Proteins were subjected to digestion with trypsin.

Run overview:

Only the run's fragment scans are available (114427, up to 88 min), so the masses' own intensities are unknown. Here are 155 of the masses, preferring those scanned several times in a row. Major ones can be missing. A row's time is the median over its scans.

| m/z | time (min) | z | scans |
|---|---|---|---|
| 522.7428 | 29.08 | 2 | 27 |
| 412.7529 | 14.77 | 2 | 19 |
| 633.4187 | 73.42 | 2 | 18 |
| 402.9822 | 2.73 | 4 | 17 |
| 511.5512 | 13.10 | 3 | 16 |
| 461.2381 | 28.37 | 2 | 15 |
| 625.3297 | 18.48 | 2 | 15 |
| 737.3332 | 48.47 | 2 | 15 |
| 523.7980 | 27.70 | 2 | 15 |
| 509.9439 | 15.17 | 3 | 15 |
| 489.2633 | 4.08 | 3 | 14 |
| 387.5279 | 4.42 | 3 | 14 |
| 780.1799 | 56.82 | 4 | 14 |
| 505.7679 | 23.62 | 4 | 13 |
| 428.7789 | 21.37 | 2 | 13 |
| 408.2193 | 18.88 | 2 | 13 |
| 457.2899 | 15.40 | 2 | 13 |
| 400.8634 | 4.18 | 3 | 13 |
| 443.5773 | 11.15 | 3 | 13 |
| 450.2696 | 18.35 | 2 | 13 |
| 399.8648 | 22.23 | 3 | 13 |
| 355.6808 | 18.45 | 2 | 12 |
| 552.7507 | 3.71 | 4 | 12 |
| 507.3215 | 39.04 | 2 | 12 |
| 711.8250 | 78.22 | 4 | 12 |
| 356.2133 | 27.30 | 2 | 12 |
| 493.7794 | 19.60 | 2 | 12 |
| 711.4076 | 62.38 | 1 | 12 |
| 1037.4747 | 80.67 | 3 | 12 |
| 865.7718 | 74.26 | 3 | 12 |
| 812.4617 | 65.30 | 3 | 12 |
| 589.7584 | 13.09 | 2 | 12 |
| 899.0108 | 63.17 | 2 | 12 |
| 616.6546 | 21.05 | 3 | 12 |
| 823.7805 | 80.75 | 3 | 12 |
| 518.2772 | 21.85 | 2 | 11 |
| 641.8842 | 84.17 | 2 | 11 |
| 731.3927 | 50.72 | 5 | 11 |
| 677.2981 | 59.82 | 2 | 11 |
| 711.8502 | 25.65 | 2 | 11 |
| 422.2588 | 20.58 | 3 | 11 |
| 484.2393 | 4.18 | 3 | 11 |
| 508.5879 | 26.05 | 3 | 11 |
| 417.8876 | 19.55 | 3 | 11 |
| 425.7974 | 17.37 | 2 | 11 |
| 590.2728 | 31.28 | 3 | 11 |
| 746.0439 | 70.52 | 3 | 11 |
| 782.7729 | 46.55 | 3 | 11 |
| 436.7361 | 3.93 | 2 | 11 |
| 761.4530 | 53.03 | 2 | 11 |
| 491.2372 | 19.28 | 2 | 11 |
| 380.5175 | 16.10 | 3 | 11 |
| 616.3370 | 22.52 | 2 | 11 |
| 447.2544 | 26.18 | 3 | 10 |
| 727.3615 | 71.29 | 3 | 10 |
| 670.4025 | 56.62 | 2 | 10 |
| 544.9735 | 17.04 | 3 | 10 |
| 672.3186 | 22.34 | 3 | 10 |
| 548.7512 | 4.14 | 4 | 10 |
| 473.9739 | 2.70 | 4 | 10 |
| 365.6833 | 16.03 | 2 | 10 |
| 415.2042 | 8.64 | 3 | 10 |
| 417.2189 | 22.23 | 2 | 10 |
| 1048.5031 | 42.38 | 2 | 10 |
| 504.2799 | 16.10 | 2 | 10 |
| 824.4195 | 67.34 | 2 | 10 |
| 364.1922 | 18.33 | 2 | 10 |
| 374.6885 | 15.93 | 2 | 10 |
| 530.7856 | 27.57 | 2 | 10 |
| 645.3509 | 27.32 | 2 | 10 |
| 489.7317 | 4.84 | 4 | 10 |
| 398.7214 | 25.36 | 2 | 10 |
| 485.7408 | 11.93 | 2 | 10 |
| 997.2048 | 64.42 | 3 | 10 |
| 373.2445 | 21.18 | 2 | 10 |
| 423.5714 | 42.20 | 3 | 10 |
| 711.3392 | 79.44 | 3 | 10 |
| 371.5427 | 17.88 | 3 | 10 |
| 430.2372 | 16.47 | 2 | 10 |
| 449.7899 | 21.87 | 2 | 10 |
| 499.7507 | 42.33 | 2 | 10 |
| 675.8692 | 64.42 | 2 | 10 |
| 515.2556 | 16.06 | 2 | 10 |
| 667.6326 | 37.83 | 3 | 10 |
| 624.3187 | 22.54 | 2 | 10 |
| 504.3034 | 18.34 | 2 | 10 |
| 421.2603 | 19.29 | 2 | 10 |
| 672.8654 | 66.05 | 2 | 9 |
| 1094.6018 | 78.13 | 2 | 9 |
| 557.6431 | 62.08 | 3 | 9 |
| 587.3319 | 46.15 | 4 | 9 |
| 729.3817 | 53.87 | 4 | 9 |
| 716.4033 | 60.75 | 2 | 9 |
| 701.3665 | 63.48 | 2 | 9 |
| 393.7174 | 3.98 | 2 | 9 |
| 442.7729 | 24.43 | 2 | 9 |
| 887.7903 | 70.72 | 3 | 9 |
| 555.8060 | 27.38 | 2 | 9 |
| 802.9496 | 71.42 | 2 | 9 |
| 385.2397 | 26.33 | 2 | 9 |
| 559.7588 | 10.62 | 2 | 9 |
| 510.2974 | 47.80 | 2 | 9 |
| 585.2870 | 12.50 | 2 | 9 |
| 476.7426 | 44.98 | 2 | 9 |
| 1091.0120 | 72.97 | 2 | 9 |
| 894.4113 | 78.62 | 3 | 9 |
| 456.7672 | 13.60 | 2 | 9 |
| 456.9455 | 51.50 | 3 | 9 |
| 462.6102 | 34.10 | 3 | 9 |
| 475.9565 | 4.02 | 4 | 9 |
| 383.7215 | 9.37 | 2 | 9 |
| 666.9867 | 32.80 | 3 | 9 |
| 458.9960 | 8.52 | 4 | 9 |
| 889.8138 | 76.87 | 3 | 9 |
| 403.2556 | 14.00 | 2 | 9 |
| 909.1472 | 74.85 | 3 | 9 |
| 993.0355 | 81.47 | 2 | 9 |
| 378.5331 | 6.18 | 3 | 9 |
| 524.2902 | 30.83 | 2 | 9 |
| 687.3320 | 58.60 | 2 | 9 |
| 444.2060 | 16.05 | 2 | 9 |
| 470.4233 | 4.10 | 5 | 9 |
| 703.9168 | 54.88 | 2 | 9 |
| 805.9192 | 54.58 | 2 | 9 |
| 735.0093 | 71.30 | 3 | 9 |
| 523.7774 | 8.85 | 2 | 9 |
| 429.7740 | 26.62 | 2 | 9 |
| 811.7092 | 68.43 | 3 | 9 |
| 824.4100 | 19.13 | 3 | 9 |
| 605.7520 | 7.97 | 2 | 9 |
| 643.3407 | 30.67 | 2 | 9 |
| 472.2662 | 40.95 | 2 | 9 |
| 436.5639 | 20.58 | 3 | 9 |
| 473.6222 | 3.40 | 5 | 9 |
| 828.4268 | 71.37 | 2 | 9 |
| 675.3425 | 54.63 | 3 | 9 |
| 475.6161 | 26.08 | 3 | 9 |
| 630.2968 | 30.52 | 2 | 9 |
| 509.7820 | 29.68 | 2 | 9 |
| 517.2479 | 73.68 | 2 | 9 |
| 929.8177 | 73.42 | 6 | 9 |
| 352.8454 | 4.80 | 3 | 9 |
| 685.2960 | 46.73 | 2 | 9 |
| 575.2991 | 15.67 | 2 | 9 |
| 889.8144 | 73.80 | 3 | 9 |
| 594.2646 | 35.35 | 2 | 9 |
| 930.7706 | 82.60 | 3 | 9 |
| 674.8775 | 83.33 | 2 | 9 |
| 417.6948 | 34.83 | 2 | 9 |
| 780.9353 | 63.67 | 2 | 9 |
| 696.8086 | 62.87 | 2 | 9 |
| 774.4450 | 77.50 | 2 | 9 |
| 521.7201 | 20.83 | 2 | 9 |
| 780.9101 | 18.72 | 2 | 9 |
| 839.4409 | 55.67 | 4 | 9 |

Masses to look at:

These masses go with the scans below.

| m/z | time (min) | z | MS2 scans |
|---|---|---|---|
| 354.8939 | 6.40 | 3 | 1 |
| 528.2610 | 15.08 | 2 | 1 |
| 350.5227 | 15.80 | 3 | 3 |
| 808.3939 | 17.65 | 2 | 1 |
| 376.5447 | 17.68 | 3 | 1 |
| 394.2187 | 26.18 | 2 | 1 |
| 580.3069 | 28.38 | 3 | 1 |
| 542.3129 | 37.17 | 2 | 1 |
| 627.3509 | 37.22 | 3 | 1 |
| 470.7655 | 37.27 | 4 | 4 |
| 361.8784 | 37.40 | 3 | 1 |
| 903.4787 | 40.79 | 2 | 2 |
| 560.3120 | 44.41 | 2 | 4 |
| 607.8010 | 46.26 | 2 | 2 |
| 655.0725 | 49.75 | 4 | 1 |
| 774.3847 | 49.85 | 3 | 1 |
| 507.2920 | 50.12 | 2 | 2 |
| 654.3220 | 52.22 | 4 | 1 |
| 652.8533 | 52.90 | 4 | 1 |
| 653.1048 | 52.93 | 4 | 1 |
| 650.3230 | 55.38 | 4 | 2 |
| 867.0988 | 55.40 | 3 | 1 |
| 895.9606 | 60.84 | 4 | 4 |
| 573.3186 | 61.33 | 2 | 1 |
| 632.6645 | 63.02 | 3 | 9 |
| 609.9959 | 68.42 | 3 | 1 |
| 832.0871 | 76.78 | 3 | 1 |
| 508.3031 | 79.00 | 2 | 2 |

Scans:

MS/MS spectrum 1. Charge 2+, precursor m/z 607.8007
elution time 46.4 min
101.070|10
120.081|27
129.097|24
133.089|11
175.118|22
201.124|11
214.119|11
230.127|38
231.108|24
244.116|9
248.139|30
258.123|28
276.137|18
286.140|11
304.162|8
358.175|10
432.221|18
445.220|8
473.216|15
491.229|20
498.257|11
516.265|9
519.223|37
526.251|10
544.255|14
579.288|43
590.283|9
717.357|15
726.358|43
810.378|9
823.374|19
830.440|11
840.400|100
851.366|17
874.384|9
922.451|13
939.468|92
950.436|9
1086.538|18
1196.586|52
Assignments:
y1 +R	175.118
y2 +E	304.162
y3 +Q	432.221
y4 +F	579.288
y5 +F	726.358
y6 +N	840.400
y7 +V	939.468
y8 +F	1086.538
b2 +QF	276.137
y6-NH3	823.374
y7-NH3	922.451
b2-H2O	258.123
b3-NH3	358.175
a1	101.070
a2	248.139
int VN	214.119
immonium F	120.081
Match: QFVNFFQER
Estimated probability: 99%

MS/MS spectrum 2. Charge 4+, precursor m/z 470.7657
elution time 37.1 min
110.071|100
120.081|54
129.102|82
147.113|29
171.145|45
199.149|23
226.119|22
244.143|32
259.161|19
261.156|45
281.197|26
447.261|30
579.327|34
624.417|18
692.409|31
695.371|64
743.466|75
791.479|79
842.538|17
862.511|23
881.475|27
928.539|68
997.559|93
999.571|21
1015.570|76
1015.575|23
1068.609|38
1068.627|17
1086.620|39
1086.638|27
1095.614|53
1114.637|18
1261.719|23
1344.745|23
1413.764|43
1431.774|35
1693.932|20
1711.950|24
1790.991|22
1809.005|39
Assignments:
y1 +K	147.113
y2 +N	261.156
y4 +SV	447.261
y6 +FT	695.371
y8 +SV	881.475
y15	1711.950
y16 +P	1809.005
b8	862.511
b9 +H	999.571
b10 +S	1086.620
y1-H2O	129.102
y15-H2O	1693.932
y16-H2O	1790.991
b10-H2O	1068.609
int PIRPD	579.327
int PIRPDI	692.409
immonium H	110.071
immonium F	120.081
Match: APIRPDIVHSVFTSVNK
Estimated probability: 99%

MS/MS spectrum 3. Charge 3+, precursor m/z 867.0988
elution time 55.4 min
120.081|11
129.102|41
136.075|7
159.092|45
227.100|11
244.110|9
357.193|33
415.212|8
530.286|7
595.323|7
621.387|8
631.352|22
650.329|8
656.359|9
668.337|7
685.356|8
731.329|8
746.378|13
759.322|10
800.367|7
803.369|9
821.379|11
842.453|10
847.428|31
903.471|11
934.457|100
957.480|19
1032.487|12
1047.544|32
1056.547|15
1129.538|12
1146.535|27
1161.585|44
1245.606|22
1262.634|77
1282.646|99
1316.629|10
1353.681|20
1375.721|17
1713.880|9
Assignments:
y3 +HMK	415.212
y5 +LQ	656.359
y7 +SV	842.453
y8 +D	957.480
y9 +V	1056.547
y11 +PE	1282.646
y12 +A	1353.681
b10	1032.487
b11 +N	1146.535
b12 +V	1245.606
b13 +A	1316.629
y1-H2O	129.102
y12-H2O++	668.337
int MKP	357.193
Match: SMKPMSVDGVNVAPEVDSVLQHMK via the M+1 peak
Estimated probability: 90%

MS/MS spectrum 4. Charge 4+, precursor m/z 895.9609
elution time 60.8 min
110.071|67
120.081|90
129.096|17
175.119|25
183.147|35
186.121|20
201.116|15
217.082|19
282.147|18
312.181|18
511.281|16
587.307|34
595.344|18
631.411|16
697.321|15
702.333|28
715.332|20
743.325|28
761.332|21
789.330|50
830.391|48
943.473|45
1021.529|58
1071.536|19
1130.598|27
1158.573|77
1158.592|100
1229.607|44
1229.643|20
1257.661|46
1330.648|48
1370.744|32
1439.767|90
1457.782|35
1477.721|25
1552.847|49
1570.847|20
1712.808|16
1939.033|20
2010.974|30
Assignments:
y1 +R	175.119
y2 +H	312.181
y4 +QF	587.307
y5 +D	702.333
y6 +Q	830.391
y7 +L	943.473
y8 +Q	1071.536
y9 +S	1158.573
y10 +A	1229.607
y11 +T	1330.648
y12 +F	1477.721
y17	2010.974
b10	1021.529
b11 +H	1158.592
b12 +V	1257.661
b13 +L	1370.744
b14 +S	1457.782
b15 +I	1570.847
b14-H2O	1439.767
b15-H2O	1552.847
b19-H2O	1939.033
a2	183.147
a11	1130.598
immonium H	110.071
immonium F	120.081
Match: PLSLSHGSIEHVLSIPTTSFFTASQLQDQFHR
Estimated probability: 95%

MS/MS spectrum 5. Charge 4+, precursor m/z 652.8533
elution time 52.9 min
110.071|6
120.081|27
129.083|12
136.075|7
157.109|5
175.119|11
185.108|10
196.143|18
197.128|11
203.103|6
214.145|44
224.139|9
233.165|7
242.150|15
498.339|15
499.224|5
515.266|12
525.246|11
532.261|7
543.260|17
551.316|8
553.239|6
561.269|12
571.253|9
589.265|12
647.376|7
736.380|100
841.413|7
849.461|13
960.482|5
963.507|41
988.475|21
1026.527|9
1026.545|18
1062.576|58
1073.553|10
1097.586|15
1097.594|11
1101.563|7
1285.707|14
Assignments:
y1 +R	175.119
y4 +PLL	498.339
y9	1026.545
y10 +A	1097.586
b8	988.475
b9 +I	1101.563
y1-H2O	157.109
b7-H2O	841.413
a2	233.165
a8	960.482
int LAG	242.150
immonium H	110.071
immonium F	120.081
immonium Y	136.075
Match: FLDERPTEIPSILAGGYNHPLLR
Estimated probability: 90%

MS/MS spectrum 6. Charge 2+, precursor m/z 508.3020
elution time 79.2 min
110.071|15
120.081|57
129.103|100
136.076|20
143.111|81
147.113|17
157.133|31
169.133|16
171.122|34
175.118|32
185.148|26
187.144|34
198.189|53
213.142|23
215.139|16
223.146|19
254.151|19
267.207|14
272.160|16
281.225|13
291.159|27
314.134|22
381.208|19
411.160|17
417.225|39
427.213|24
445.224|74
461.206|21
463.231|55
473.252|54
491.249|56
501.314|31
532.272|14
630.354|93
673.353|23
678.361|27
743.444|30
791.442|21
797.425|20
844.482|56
Assignments: no assignments
Match: unidentified

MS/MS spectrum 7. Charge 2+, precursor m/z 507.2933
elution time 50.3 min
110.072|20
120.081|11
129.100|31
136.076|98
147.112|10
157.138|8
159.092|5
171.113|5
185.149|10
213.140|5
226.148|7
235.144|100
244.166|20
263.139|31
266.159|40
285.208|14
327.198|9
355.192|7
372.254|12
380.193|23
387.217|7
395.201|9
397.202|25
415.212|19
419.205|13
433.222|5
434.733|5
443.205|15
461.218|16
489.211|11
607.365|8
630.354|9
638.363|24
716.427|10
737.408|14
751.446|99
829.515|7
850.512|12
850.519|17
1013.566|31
Assignments:
y1 +K	147.112
y2 +P	244.166
y5 +EHK	638.363
y6 +L	751.446
y7 +V	850.512
b2 +YV	263.139
a2	235.144
int HK	266.159
int LEH	380.193
int EHK	395.201
immonium H	110.072
immonium Y	136.076
Match: YVLEHKPK
Estimated probability: 99%

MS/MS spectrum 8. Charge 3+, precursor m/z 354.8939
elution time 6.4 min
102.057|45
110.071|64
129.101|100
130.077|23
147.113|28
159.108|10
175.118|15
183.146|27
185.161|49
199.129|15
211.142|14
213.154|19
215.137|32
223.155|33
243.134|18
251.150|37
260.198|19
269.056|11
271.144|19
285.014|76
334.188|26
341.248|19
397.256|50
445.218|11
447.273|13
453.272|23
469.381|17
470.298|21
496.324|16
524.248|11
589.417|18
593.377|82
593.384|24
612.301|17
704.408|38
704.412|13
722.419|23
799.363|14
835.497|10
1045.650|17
Assignments:
y1 +K	147.113
y2 +I	260.198
y3 +H	397.256
y3++	199.129
y4 +V	496.324
y5 +P	593.377
y6 +E	722.419
y7 +I	835.497
b3 +KVI	341.248
b4 +E	470.298
y1-H2O	129.101
y6-H2O	704.408
b2-NH3	211.142
b4-NH3	453.272
int PVH	334.188
int PVHI	447.273
immonium H	110.071
Match: KVIEPVHIK
Estimated probability: 99%

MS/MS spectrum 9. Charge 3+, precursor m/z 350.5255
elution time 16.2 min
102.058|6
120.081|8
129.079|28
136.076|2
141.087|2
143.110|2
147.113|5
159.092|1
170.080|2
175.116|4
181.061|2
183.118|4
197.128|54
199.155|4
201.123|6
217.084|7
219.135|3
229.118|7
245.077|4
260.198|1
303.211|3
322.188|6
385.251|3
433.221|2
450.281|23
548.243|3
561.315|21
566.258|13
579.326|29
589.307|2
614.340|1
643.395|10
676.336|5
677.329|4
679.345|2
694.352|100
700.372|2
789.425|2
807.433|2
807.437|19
Assignments:
y1 +K	147.113
y2 +R	303.211
y3 +F	450.281
y4 +E	579.326
y5 +D	694.352
y6 +I	807.437
y4-H2O	561.315
y5-H2O	676.336
y5-NH3	677.329
y6-H2O	789.425
int ID-CO	201.123
int ID	229.118
int DE	245.077
int EFR	433.221
int DEFR	548.243
immonium F	120.081
Match: EIIDEFRK
Estimated probability: 99%

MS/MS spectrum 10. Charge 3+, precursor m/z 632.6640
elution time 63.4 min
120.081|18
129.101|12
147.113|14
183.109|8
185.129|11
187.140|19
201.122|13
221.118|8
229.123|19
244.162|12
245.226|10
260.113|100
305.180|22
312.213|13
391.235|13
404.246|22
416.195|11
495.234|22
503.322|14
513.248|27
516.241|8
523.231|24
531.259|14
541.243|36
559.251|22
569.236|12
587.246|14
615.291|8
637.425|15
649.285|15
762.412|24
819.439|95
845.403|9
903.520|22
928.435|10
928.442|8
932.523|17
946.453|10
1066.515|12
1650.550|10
Assignments:
y1 +K	147.113
y3 +TG	305.180
y4 +V	404.246
y5 +V	503.322
y8 +GAM	762.412
y9 +G	819.439
y10 +I	932.523
b2 +ID	229.123
b6	649.285
y1-H2O	129.101
b5-H2O	516.241
b8-H2O	845.403
b9-H2O	946.453
a2	201.122
immonium F	120.081
Match: IDTFGDLTTIGGAMVVTGK
Estimated probability: 99%

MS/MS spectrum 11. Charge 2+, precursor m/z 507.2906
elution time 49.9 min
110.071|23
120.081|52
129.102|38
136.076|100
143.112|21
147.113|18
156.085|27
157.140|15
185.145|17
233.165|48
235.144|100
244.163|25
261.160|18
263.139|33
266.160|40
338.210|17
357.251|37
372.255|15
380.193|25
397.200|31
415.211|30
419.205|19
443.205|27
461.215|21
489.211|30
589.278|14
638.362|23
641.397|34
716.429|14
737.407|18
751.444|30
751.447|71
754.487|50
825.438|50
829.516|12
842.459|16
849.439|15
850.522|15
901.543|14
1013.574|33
The same precursor as scan 7 and at about the same time. The peaks in common include that scan's b2, y1, y2, y5, y6 and y7.
Assignments:
y1 +K	147.113
y2 +P	244.163
y5 +EHK	638.362
y6 +L	751.447
y7 +V	850.522
b2 +YV	263.139
y1-H2O	129.102
a2	235.144
precursor	1013.574
int LEH	380.193
immonium H	110.071
immonium Y	136.076
Match: YVLEHKPK
Estimated probability: 99%

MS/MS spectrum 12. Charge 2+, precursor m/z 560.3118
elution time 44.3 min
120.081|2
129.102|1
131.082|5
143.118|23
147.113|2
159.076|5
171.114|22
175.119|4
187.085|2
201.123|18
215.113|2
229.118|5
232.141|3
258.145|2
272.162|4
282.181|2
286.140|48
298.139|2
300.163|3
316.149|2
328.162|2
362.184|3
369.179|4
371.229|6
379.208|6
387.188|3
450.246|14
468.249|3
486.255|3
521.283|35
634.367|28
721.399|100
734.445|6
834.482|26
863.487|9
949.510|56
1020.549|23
Assignments:
y1 +R	175.119
y2 +G	232.141
y3 +F	379.208
y4 +A	450.246
y5 +A	521.283
y6 +L	634.367
y7 +S	721.399
y8 +I	834.482
y9 +D	949.510
y10 +A	1020.549
b2 +VA	171.114
b3 +D	286.140
b5 +IS	486.255
y2-NH3	215.113
y3-NH3	362.184
b5-H2O	468.249
a2	143.118
a3	258.145
int IS	201.123
int DI	229.118
int SLA	272.162
int DIS-H2O	298.139
int DIS	316.149
int ADIS	387.188
immonium F	120.081
Match: VADISLAAFGR
Estimated probability: 98%

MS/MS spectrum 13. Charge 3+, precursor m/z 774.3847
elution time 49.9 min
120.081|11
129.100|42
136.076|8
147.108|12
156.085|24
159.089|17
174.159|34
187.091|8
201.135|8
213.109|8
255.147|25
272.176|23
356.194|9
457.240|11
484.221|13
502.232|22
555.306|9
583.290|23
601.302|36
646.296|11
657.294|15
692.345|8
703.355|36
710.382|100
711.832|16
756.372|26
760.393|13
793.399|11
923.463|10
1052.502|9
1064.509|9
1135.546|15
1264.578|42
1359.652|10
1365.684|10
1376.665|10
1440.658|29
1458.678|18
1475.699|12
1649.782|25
Assignments:
y6	760.393
y7 +Y	923.463
y8 +E	1052.502
y10 +PD	1264.578
y11-H2O	1359.652
b7-NH3	710.382
immonium Y	136.076
Match: LGQVTDISQLPDEYTQLENR via the M+2 peak
Estimated probability: 30%
Other possibilities: LGQ(deam)VTDISQLPDEYTQLENR via the M+1 peak 15%; LGQVTDISQ(deam)LPDEYTQLENR via the M+1 peak 15%
Deamidation and a 13C precursor both add about 1 Da.

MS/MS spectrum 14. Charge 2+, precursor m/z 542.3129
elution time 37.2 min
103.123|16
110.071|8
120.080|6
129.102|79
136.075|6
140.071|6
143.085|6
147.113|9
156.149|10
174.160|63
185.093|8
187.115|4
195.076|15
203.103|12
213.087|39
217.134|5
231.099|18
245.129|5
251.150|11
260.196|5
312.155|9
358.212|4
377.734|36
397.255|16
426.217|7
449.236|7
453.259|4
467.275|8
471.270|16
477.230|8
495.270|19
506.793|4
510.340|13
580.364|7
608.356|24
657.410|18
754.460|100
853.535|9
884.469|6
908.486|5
Assignments:
y1 +K	147.113
y2 +L	260.196
y3 +H	397.255
y4 +L	510.340
y5 +F	657.410
y6 +P	754.460
y6++	377.734
y7 +V	853.535
b2 +ET	231.099
y1-H2O	129.102
b2-H2O	213.087
b3-H2O	312.155
a2	203.103
int PF-CO	217.134
int PF	245.129
int LH	251.150
int PFL	358.212
int PFLH	495.270
int PFLHL	608.356
immonium H	110.071
immonium F	120.080
Match: ETVPFLHLK
Estimated probability: 99%

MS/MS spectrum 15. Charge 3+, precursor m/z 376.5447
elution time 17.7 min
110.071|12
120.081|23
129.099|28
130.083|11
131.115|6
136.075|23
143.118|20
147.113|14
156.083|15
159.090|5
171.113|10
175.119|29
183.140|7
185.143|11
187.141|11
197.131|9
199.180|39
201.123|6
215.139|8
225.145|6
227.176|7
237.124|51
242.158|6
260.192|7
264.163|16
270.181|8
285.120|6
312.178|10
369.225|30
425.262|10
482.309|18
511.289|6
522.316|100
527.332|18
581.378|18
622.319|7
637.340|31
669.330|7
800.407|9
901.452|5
Assignments:
y1 +R	175.119
y2 +H	312.178
y3 +I	425.262
y4 +P	522.316
y5 +D	637.340
y6 +Y	800.407
y7 +T	901.452
b2 +LI	227.176
a2	199.180
int IT	215.139
immonium H	110.071
immonium Y	136.075
Match: LITYDPIHR
Estimated probability: 99%

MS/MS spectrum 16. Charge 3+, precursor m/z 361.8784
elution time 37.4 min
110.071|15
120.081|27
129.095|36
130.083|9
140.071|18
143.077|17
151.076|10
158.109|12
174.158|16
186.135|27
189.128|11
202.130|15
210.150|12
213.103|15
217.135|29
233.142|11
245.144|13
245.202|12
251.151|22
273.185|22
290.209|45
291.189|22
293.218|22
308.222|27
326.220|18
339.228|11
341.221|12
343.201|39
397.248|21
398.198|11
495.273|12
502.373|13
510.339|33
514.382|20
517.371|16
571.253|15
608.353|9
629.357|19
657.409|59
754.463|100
The same neutral mass as scan 14, at another charge and at about the same time. Recurring here: that scan's y3, y4, y5 and y6.
Assignments:
y3 +HLK	397.248
y4 +L	510.339
y5 +F	657.409
y6 +P	754.463
int PFLH	495.273
int PFLHL	608.353
immonium H	110.071
immonium F	120.081
Match: ETVPFLHLK
Estimated probability: 95%

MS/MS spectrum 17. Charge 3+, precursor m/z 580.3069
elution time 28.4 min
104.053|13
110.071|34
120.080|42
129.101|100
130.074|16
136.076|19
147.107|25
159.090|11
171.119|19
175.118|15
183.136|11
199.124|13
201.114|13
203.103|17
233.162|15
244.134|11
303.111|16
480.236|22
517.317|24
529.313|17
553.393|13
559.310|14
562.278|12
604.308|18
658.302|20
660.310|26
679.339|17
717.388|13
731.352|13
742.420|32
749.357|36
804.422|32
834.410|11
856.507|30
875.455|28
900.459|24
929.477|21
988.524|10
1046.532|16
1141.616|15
Assignments:
y1 +R	175.118
y5	604.308
y6 +L	717.388
y7 +S	804.422
y8 +A	875.455
y9 +I	988.524
b7	749.357
b6-H2O	660.310
b7-H2O	731.352
immonium H	110.071
Match: HINDPTAIASLQDSVR via the M+2 peak
Estimated probability: 90%

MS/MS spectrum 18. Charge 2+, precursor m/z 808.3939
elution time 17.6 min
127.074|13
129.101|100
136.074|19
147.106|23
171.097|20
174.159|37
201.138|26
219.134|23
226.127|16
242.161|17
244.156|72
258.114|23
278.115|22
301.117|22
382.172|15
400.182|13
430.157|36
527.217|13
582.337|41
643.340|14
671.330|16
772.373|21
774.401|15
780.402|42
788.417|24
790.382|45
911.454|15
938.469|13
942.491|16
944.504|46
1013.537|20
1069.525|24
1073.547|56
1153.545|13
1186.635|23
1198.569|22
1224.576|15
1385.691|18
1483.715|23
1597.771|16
Assignments:
y7	788.417
y9 +GV	944.504
y10 +E	1073.547
y11 +I	1186.635
b3 +GDQ	301.117
b4 +E	430.157
Match: GDQEIEGVTNETVPK
Estimated probability: 80%
Other possibilities: GDQEIEGITNESVPK 10%
More than one sequence is compatible with the scan.

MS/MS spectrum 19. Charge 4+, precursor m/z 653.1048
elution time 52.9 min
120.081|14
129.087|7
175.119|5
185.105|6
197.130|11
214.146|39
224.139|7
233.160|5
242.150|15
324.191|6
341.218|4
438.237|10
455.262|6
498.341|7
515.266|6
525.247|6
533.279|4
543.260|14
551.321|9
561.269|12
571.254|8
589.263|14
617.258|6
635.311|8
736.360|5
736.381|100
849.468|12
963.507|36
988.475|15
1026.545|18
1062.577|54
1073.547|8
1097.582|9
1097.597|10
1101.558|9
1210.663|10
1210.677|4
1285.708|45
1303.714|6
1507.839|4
Assignments:
y1 +R	175.119
y4 +PLL	498.341
y9	1026.545
y10 +A	1097.582
y11 +L	1210.663
y14 +PSI	1507.839
b8	988.475
b9 +I	1101.558
immonium F	120.081
Match: FLDERPTEIPSILAGGYNHPLLR via the M+1 peak
Estimated probability: 90%

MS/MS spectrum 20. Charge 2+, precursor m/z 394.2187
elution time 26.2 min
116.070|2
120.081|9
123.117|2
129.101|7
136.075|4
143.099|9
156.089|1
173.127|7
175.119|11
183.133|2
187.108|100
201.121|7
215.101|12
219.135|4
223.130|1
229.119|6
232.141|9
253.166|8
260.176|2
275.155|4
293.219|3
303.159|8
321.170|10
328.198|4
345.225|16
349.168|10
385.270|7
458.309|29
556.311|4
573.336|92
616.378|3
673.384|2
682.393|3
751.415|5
Assignments:
y1 +R	175.119
y2 +G	232.141
y3 +L	345.225
y4 +L	458.309
y5 +D	573.336
b2 +DV	215.101
y3-NH3	328.198
y5-NH3	556.311
a2	187.108
int DL	229.119
Match: DVDLLGR
Estimated probability: 98%

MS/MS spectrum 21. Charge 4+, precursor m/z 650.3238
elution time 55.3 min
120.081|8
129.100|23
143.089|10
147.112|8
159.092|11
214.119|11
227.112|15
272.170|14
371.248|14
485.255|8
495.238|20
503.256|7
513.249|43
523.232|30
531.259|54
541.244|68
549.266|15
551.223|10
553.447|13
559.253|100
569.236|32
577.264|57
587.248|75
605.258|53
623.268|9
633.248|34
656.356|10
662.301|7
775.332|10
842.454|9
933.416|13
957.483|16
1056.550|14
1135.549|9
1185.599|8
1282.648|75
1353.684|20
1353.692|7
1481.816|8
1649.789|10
Assignments:
y1 +K	147.112
y5	656.356
y7 +SV	842.454
y8 +D	957.483
y9 +V	1056.550
y10 +E	1185.599
y11 +P	1282.648
y12 +A	1353.684
b6	662.301
b9 +VDG	933.416
Match: SMKPMSVDGVNVAPEVDSVLQHMK
Estimated probability: 90%

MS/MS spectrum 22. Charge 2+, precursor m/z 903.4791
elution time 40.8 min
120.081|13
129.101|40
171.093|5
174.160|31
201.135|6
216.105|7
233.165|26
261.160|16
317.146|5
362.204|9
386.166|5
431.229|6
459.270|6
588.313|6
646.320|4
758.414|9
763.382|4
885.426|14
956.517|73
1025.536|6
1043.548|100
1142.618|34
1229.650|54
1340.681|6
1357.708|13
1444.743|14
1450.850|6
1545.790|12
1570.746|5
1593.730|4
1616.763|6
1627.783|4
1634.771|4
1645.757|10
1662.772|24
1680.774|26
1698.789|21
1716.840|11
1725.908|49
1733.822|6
Assignments:
y4	459.270
y5 +E	588.313
y7 +GL	758.414
y9 +PT	956.517
y10 +S	1043.548
y11 +V	1142.618
y12 +S	1229.650
y13 +Q	1357.708
y14 +S	1444.743
y15 +T	1545.790
b2 +FI	261.160
b3 +T	362.204
y10-H2O	1025.536
y13-NH3	1340.681
b4-H2O	431.229
b6-H2O	646.320
a2	233.165
int TSQ	317.146
immonium F	120.081
Match: FITSQSVSPTGLENIGR
Estimated probability: 90%

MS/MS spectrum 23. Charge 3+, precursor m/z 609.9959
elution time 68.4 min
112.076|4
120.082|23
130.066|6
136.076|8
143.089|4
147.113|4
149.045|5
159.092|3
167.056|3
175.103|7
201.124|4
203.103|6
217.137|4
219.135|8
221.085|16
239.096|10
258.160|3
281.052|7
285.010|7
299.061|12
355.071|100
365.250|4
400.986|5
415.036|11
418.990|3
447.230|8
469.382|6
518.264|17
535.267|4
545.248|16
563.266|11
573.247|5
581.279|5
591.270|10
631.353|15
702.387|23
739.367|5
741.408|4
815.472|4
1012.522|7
Assignments:
y4	447.230
y5 +A	518.264
y6 +I	631.353
y7 +A	702.387
y8 +I	815.472
b9	1012.522
a2	258.160
immonium W	159.092
Match: WVGGQELELIAIATNGR via the M+1 peak
Estimated probability: 90%

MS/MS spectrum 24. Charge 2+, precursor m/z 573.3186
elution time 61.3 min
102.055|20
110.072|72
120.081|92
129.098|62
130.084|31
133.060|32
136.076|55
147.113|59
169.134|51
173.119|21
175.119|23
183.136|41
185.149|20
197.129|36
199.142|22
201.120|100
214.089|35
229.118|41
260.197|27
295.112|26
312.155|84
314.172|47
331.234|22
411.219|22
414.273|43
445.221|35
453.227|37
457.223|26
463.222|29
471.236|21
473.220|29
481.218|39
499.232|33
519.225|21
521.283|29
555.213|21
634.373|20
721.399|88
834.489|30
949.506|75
Compared with scan 12, this peptide measures about 26.01 Da heavier. Shared peaks include scan 12's y1, y5, y6, y7, y8 and y9. Moved by the same mass: scan 12's b2 to 197.129, b3 to 312.155.
Assignments:
y1 +R	175.119
y5	521.283
y6 +L	634.373
y7 +S	721.399
y8 +I	834.489
y9 +D	949.506
b2 +(+26)-VA	197.129
b3 +D	312.155
a2	169.134
immonium F	120.081
Match: (+26)-VADISLAAFGR
Estimated probability: 75%

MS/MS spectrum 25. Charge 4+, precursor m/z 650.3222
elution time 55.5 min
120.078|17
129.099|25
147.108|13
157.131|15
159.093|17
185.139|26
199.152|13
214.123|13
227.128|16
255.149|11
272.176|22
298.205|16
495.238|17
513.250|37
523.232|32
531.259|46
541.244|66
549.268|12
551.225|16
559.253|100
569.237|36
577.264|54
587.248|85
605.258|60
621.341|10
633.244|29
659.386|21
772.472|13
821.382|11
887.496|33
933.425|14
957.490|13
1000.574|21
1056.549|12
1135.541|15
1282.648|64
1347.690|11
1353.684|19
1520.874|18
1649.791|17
The same precursor as scan 21 and at about the same time. Recurring here: scan 21's b9, y8, y9, y11 and y12.
Assignments:
y8	957.490
y9 +V	1056.549
y11 +PE	1282.648
y12 +A	1353.684
b9	933.425
Match: SMKPMSVDGVNVAPEVDSVLQHMK
Estimated probability: 60%

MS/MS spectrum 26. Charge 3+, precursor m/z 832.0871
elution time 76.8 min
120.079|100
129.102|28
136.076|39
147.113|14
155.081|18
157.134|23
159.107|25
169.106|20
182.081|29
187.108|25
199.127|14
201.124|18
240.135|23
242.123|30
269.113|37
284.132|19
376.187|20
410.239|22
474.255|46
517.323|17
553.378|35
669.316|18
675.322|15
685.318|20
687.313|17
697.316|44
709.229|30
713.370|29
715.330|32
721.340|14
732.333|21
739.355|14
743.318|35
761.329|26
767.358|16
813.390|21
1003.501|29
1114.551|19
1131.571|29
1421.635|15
Assignments:
y1 +K	147.113
y9	1003.501
b3 +LFD	376.187
b11	1131.571
y1-H2O	129.102
b11-NH3	1114.551
immonium F	120.079
Match: LFDVIGNPAFGMVQNDLTGNIEK via the M+2 peak
Estimated probability: 55%

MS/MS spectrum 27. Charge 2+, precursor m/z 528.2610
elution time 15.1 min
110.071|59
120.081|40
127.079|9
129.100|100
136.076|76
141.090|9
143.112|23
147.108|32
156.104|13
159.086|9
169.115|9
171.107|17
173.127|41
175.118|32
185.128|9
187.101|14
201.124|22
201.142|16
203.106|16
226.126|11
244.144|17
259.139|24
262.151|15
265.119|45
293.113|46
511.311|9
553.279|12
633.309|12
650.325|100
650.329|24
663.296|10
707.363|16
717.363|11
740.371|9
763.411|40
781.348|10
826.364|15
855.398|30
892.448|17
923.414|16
Assignments:
y1 +R	175.118
y4 +QSY	553.279
y5 +P	650.325
y6 +L	763.411
y7 +E	892.448
b2 +YE	293.113
y5-NH3	633.309
a2	265.119
immonium Y	136.076
Match: YELPQSYR
Estimated probability: 95%

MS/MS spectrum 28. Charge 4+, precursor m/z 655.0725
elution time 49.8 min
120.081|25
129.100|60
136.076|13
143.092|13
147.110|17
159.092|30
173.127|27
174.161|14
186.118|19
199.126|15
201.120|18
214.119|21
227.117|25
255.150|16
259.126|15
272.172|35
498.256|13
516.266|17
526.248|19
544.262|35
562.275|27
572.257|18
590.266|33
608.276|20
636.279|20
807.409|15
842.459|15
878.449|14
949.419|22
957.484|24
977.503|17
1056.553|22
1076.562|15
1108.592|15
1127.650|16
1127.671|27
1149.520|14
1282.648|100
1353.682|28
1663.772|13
Assignments:
y1 +K	147.110
y7	842.459
y8 +D	957.484
y9 +V	1056.553
y11 +PE	1282.648
y12 +A	1353.682
b9	949.419
y4-NH3	526.248
Match: SMKPM(ox)SVDGVNVAPEVDSVLQHMK via the M+3 peak
Estimated probability: 45%
Other possibilities: SM(ox)KPMSVDGVNVAPEVDSVLQHMK via the M+3 peak 25%; SMKPM(ox)SVDGVN(deam)VAPEVDSVLQHMK via the M+2 peak 10%; SMKP(ox)MSVDGVNVAPEVDSVLQHMK via the M+3 peak 10%

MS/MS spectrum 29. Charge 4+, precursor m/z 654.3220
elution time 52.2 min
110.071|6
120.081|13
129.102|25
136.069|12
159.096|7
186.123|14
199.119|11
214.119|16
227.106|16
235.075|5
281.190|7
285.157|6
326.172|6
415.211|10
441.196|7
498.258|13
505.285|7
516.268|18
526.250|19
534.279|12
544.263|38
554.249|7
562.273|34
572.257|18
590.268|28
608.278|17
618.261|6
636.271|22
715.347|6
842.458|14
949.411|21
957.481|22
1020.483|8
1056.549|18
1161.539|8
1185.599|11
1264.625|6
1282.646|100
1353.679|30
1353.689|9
Relative to scan 21, the neutral mass is about 15.99 Da heavier. Recurring here: scan 21's y7, y8, y9, y10, y11 and y12. Moved by the same mass: that scan's b9 to 949.411.
Assignments:
y3 +HMK	415.211
y7	842.458
y8 +D	957.481
y9 +V	1056.549
y10 +E	1185.599
y11 +P	1282.646
y12 +A	1353.679
b2 +SM(ox)	235.075
b9	949.411
b14++	715.347
y1-H2O	129.102
y4-NH3	526.250
y11-H2O	1264.625
int VN-CO	186.123
int VN	214.119
int NVA	285.157
int PEV	326.172
int PEVD	441.196
immonium H	110.071
Match: SM(ox)KPMSVDGVNVAPEVDSVLQHMK
Estimated probability: 80%
Other possibilities: SMKPM(ox)SVDGVNVAPEVDSVLQHMK 10%
Positional isomers that this scan does not fully resolve.

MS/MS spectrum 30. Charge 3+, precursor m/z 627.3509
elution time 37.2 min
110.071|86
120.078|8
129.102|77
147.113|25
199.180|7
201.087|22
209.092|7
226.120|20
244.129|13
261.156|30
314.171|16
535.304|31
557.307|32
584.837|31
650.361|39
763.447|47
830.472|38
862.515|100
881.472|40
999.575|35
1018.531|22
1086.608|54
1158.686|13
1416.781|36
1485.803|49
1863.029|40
Same neutral mass as scan 2, at another charge and at about the same time. The peaks in common include that scan's b8, b9, b10, y1, y2 and y8.
Assignments:
y1 +K	147.113
y2 +N	261.156
y8	881.472
y9 +H	1018.531
b6	650.361
b7 +I	763.447
b8 +V	862.515
b9 +H	999.575
b10 +S	1086.608
y1-H2O	129.102
y2-NH3	244.129
immonium H	110.071
Match: APIRPDIVHSVFTSVNK
Estimated probability: 90%

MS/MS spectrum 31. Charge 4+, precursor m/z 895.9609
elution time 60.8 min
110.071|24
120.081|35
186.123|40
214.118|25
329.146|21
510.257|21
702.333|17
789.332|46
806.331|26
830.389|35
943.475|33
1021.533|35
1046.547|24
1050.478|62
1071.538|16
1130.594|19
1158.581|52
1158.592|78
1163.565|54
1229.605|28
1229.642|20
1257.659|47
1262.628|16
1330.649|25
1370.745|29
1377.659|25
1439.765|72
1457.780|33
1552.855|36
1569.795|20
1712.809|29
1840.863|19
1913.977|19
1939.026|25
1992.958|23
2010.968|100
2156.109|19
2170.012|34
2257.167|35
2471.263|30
Same precursor as scan 4 and at about the same time. Shared peaks include that scan's b14, y5, y6, y7, y8, y10, y11 and y17.
Assignments:
y5	702.333
y6 +Q	830.389
y7 +L	943.475
y8 +Q	1071.538
y10 +AS	1229.605
y11 +T	1330.649
y17	2010.968
b10	1021.533
b11 +H	1158.592
b12 +V	1257.659
b13 +L	1370.745
b14 +S	1457.780
y17-H2O	1992.958
b14-H2O	1439.765
b15-H2O	1552.855
b19-H2O	1939.026
a11	1130.594
immonium H	110.071
immonium F	120.081
Match: PLSLSHGSIEHVLSIPTTSFFTASQLQDQFHR
Estimated probability: 85%

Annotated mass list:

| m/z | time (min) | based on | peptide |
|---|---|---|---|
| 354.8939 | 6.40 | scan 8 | KVIEPVHIK |
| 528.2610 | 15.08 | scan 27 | YELPQSYR |
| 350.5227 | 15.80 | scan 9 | EIIDEFRK |
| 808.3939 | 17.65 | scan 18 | GDQEIEGVTNETVPK (uncertain) |
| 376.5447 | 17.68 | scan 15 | LITYDPIHR |
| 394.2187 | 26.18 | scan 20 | DVDLLGR |
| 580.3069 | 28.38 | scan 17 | HINDPTAIASLQDSVR via the M+2 peak |
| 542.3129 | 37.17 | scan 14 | ETVPFLHLK |
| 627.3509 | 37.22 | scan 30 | APIRPDIVHSVFTSVNK |
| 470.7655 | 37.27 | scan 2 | APIRPDIVHSVFTSVNK |
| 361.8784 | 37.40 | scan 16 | ETVPFLHLK |
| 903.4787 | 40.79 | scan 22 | FITSQSVSPTGLENIGR |
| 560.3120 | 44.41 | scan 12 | VADISLAAFGR |
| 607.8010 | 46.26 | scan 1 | QFVNFFQER |
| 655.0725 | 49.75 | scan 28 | SMKPM(ox)SVDGVNVAPEVDSVLQHMK via the M+3 peak (modification uncertain) |
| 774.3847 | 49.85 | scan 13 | LGQVTDISQLPDEYTQLENR via the M+2 peak (only a guess) |
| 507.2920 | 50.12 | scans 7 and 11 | YVLEHKPK |
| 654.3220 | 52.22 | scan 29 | SM(ox)KPMSVDGVNVAPEVDSVLQHMK (site uncertain) |
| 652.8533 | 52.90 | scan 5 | FLDERPTEIPSILAGGYNHPLLR |
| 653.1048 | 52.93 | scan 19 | FLDERPTEIPSILAGGYNHPLLR via the M+1 peak |
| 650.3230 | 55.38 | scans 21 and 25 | SMKPMSVDGVNVAPEVDSVLQHMK |
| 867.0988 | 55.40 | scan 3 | SMKPMSVDGVNVAPEVDSVLQHMK via the M+1 peak |
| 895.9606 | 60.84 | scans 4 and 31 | PLSLSHGSIEHVLSIPTTSFFTASQLQDQFHR |
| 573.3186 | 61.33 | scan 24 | (+26)-VADISLAAFGR (uncertain) |
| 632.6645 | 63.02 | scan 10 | IDTFGDLTTIGGAMVVTGK |
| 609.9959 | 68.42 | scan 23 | WVGGQELELIAIATNGR via the M+1 peak |
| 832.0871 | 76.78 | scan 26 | LFDVIGNPAFGMVQNDLTGNIEK via the M+2 peak (uncertain) |
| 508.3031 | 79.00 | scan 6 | not assigned |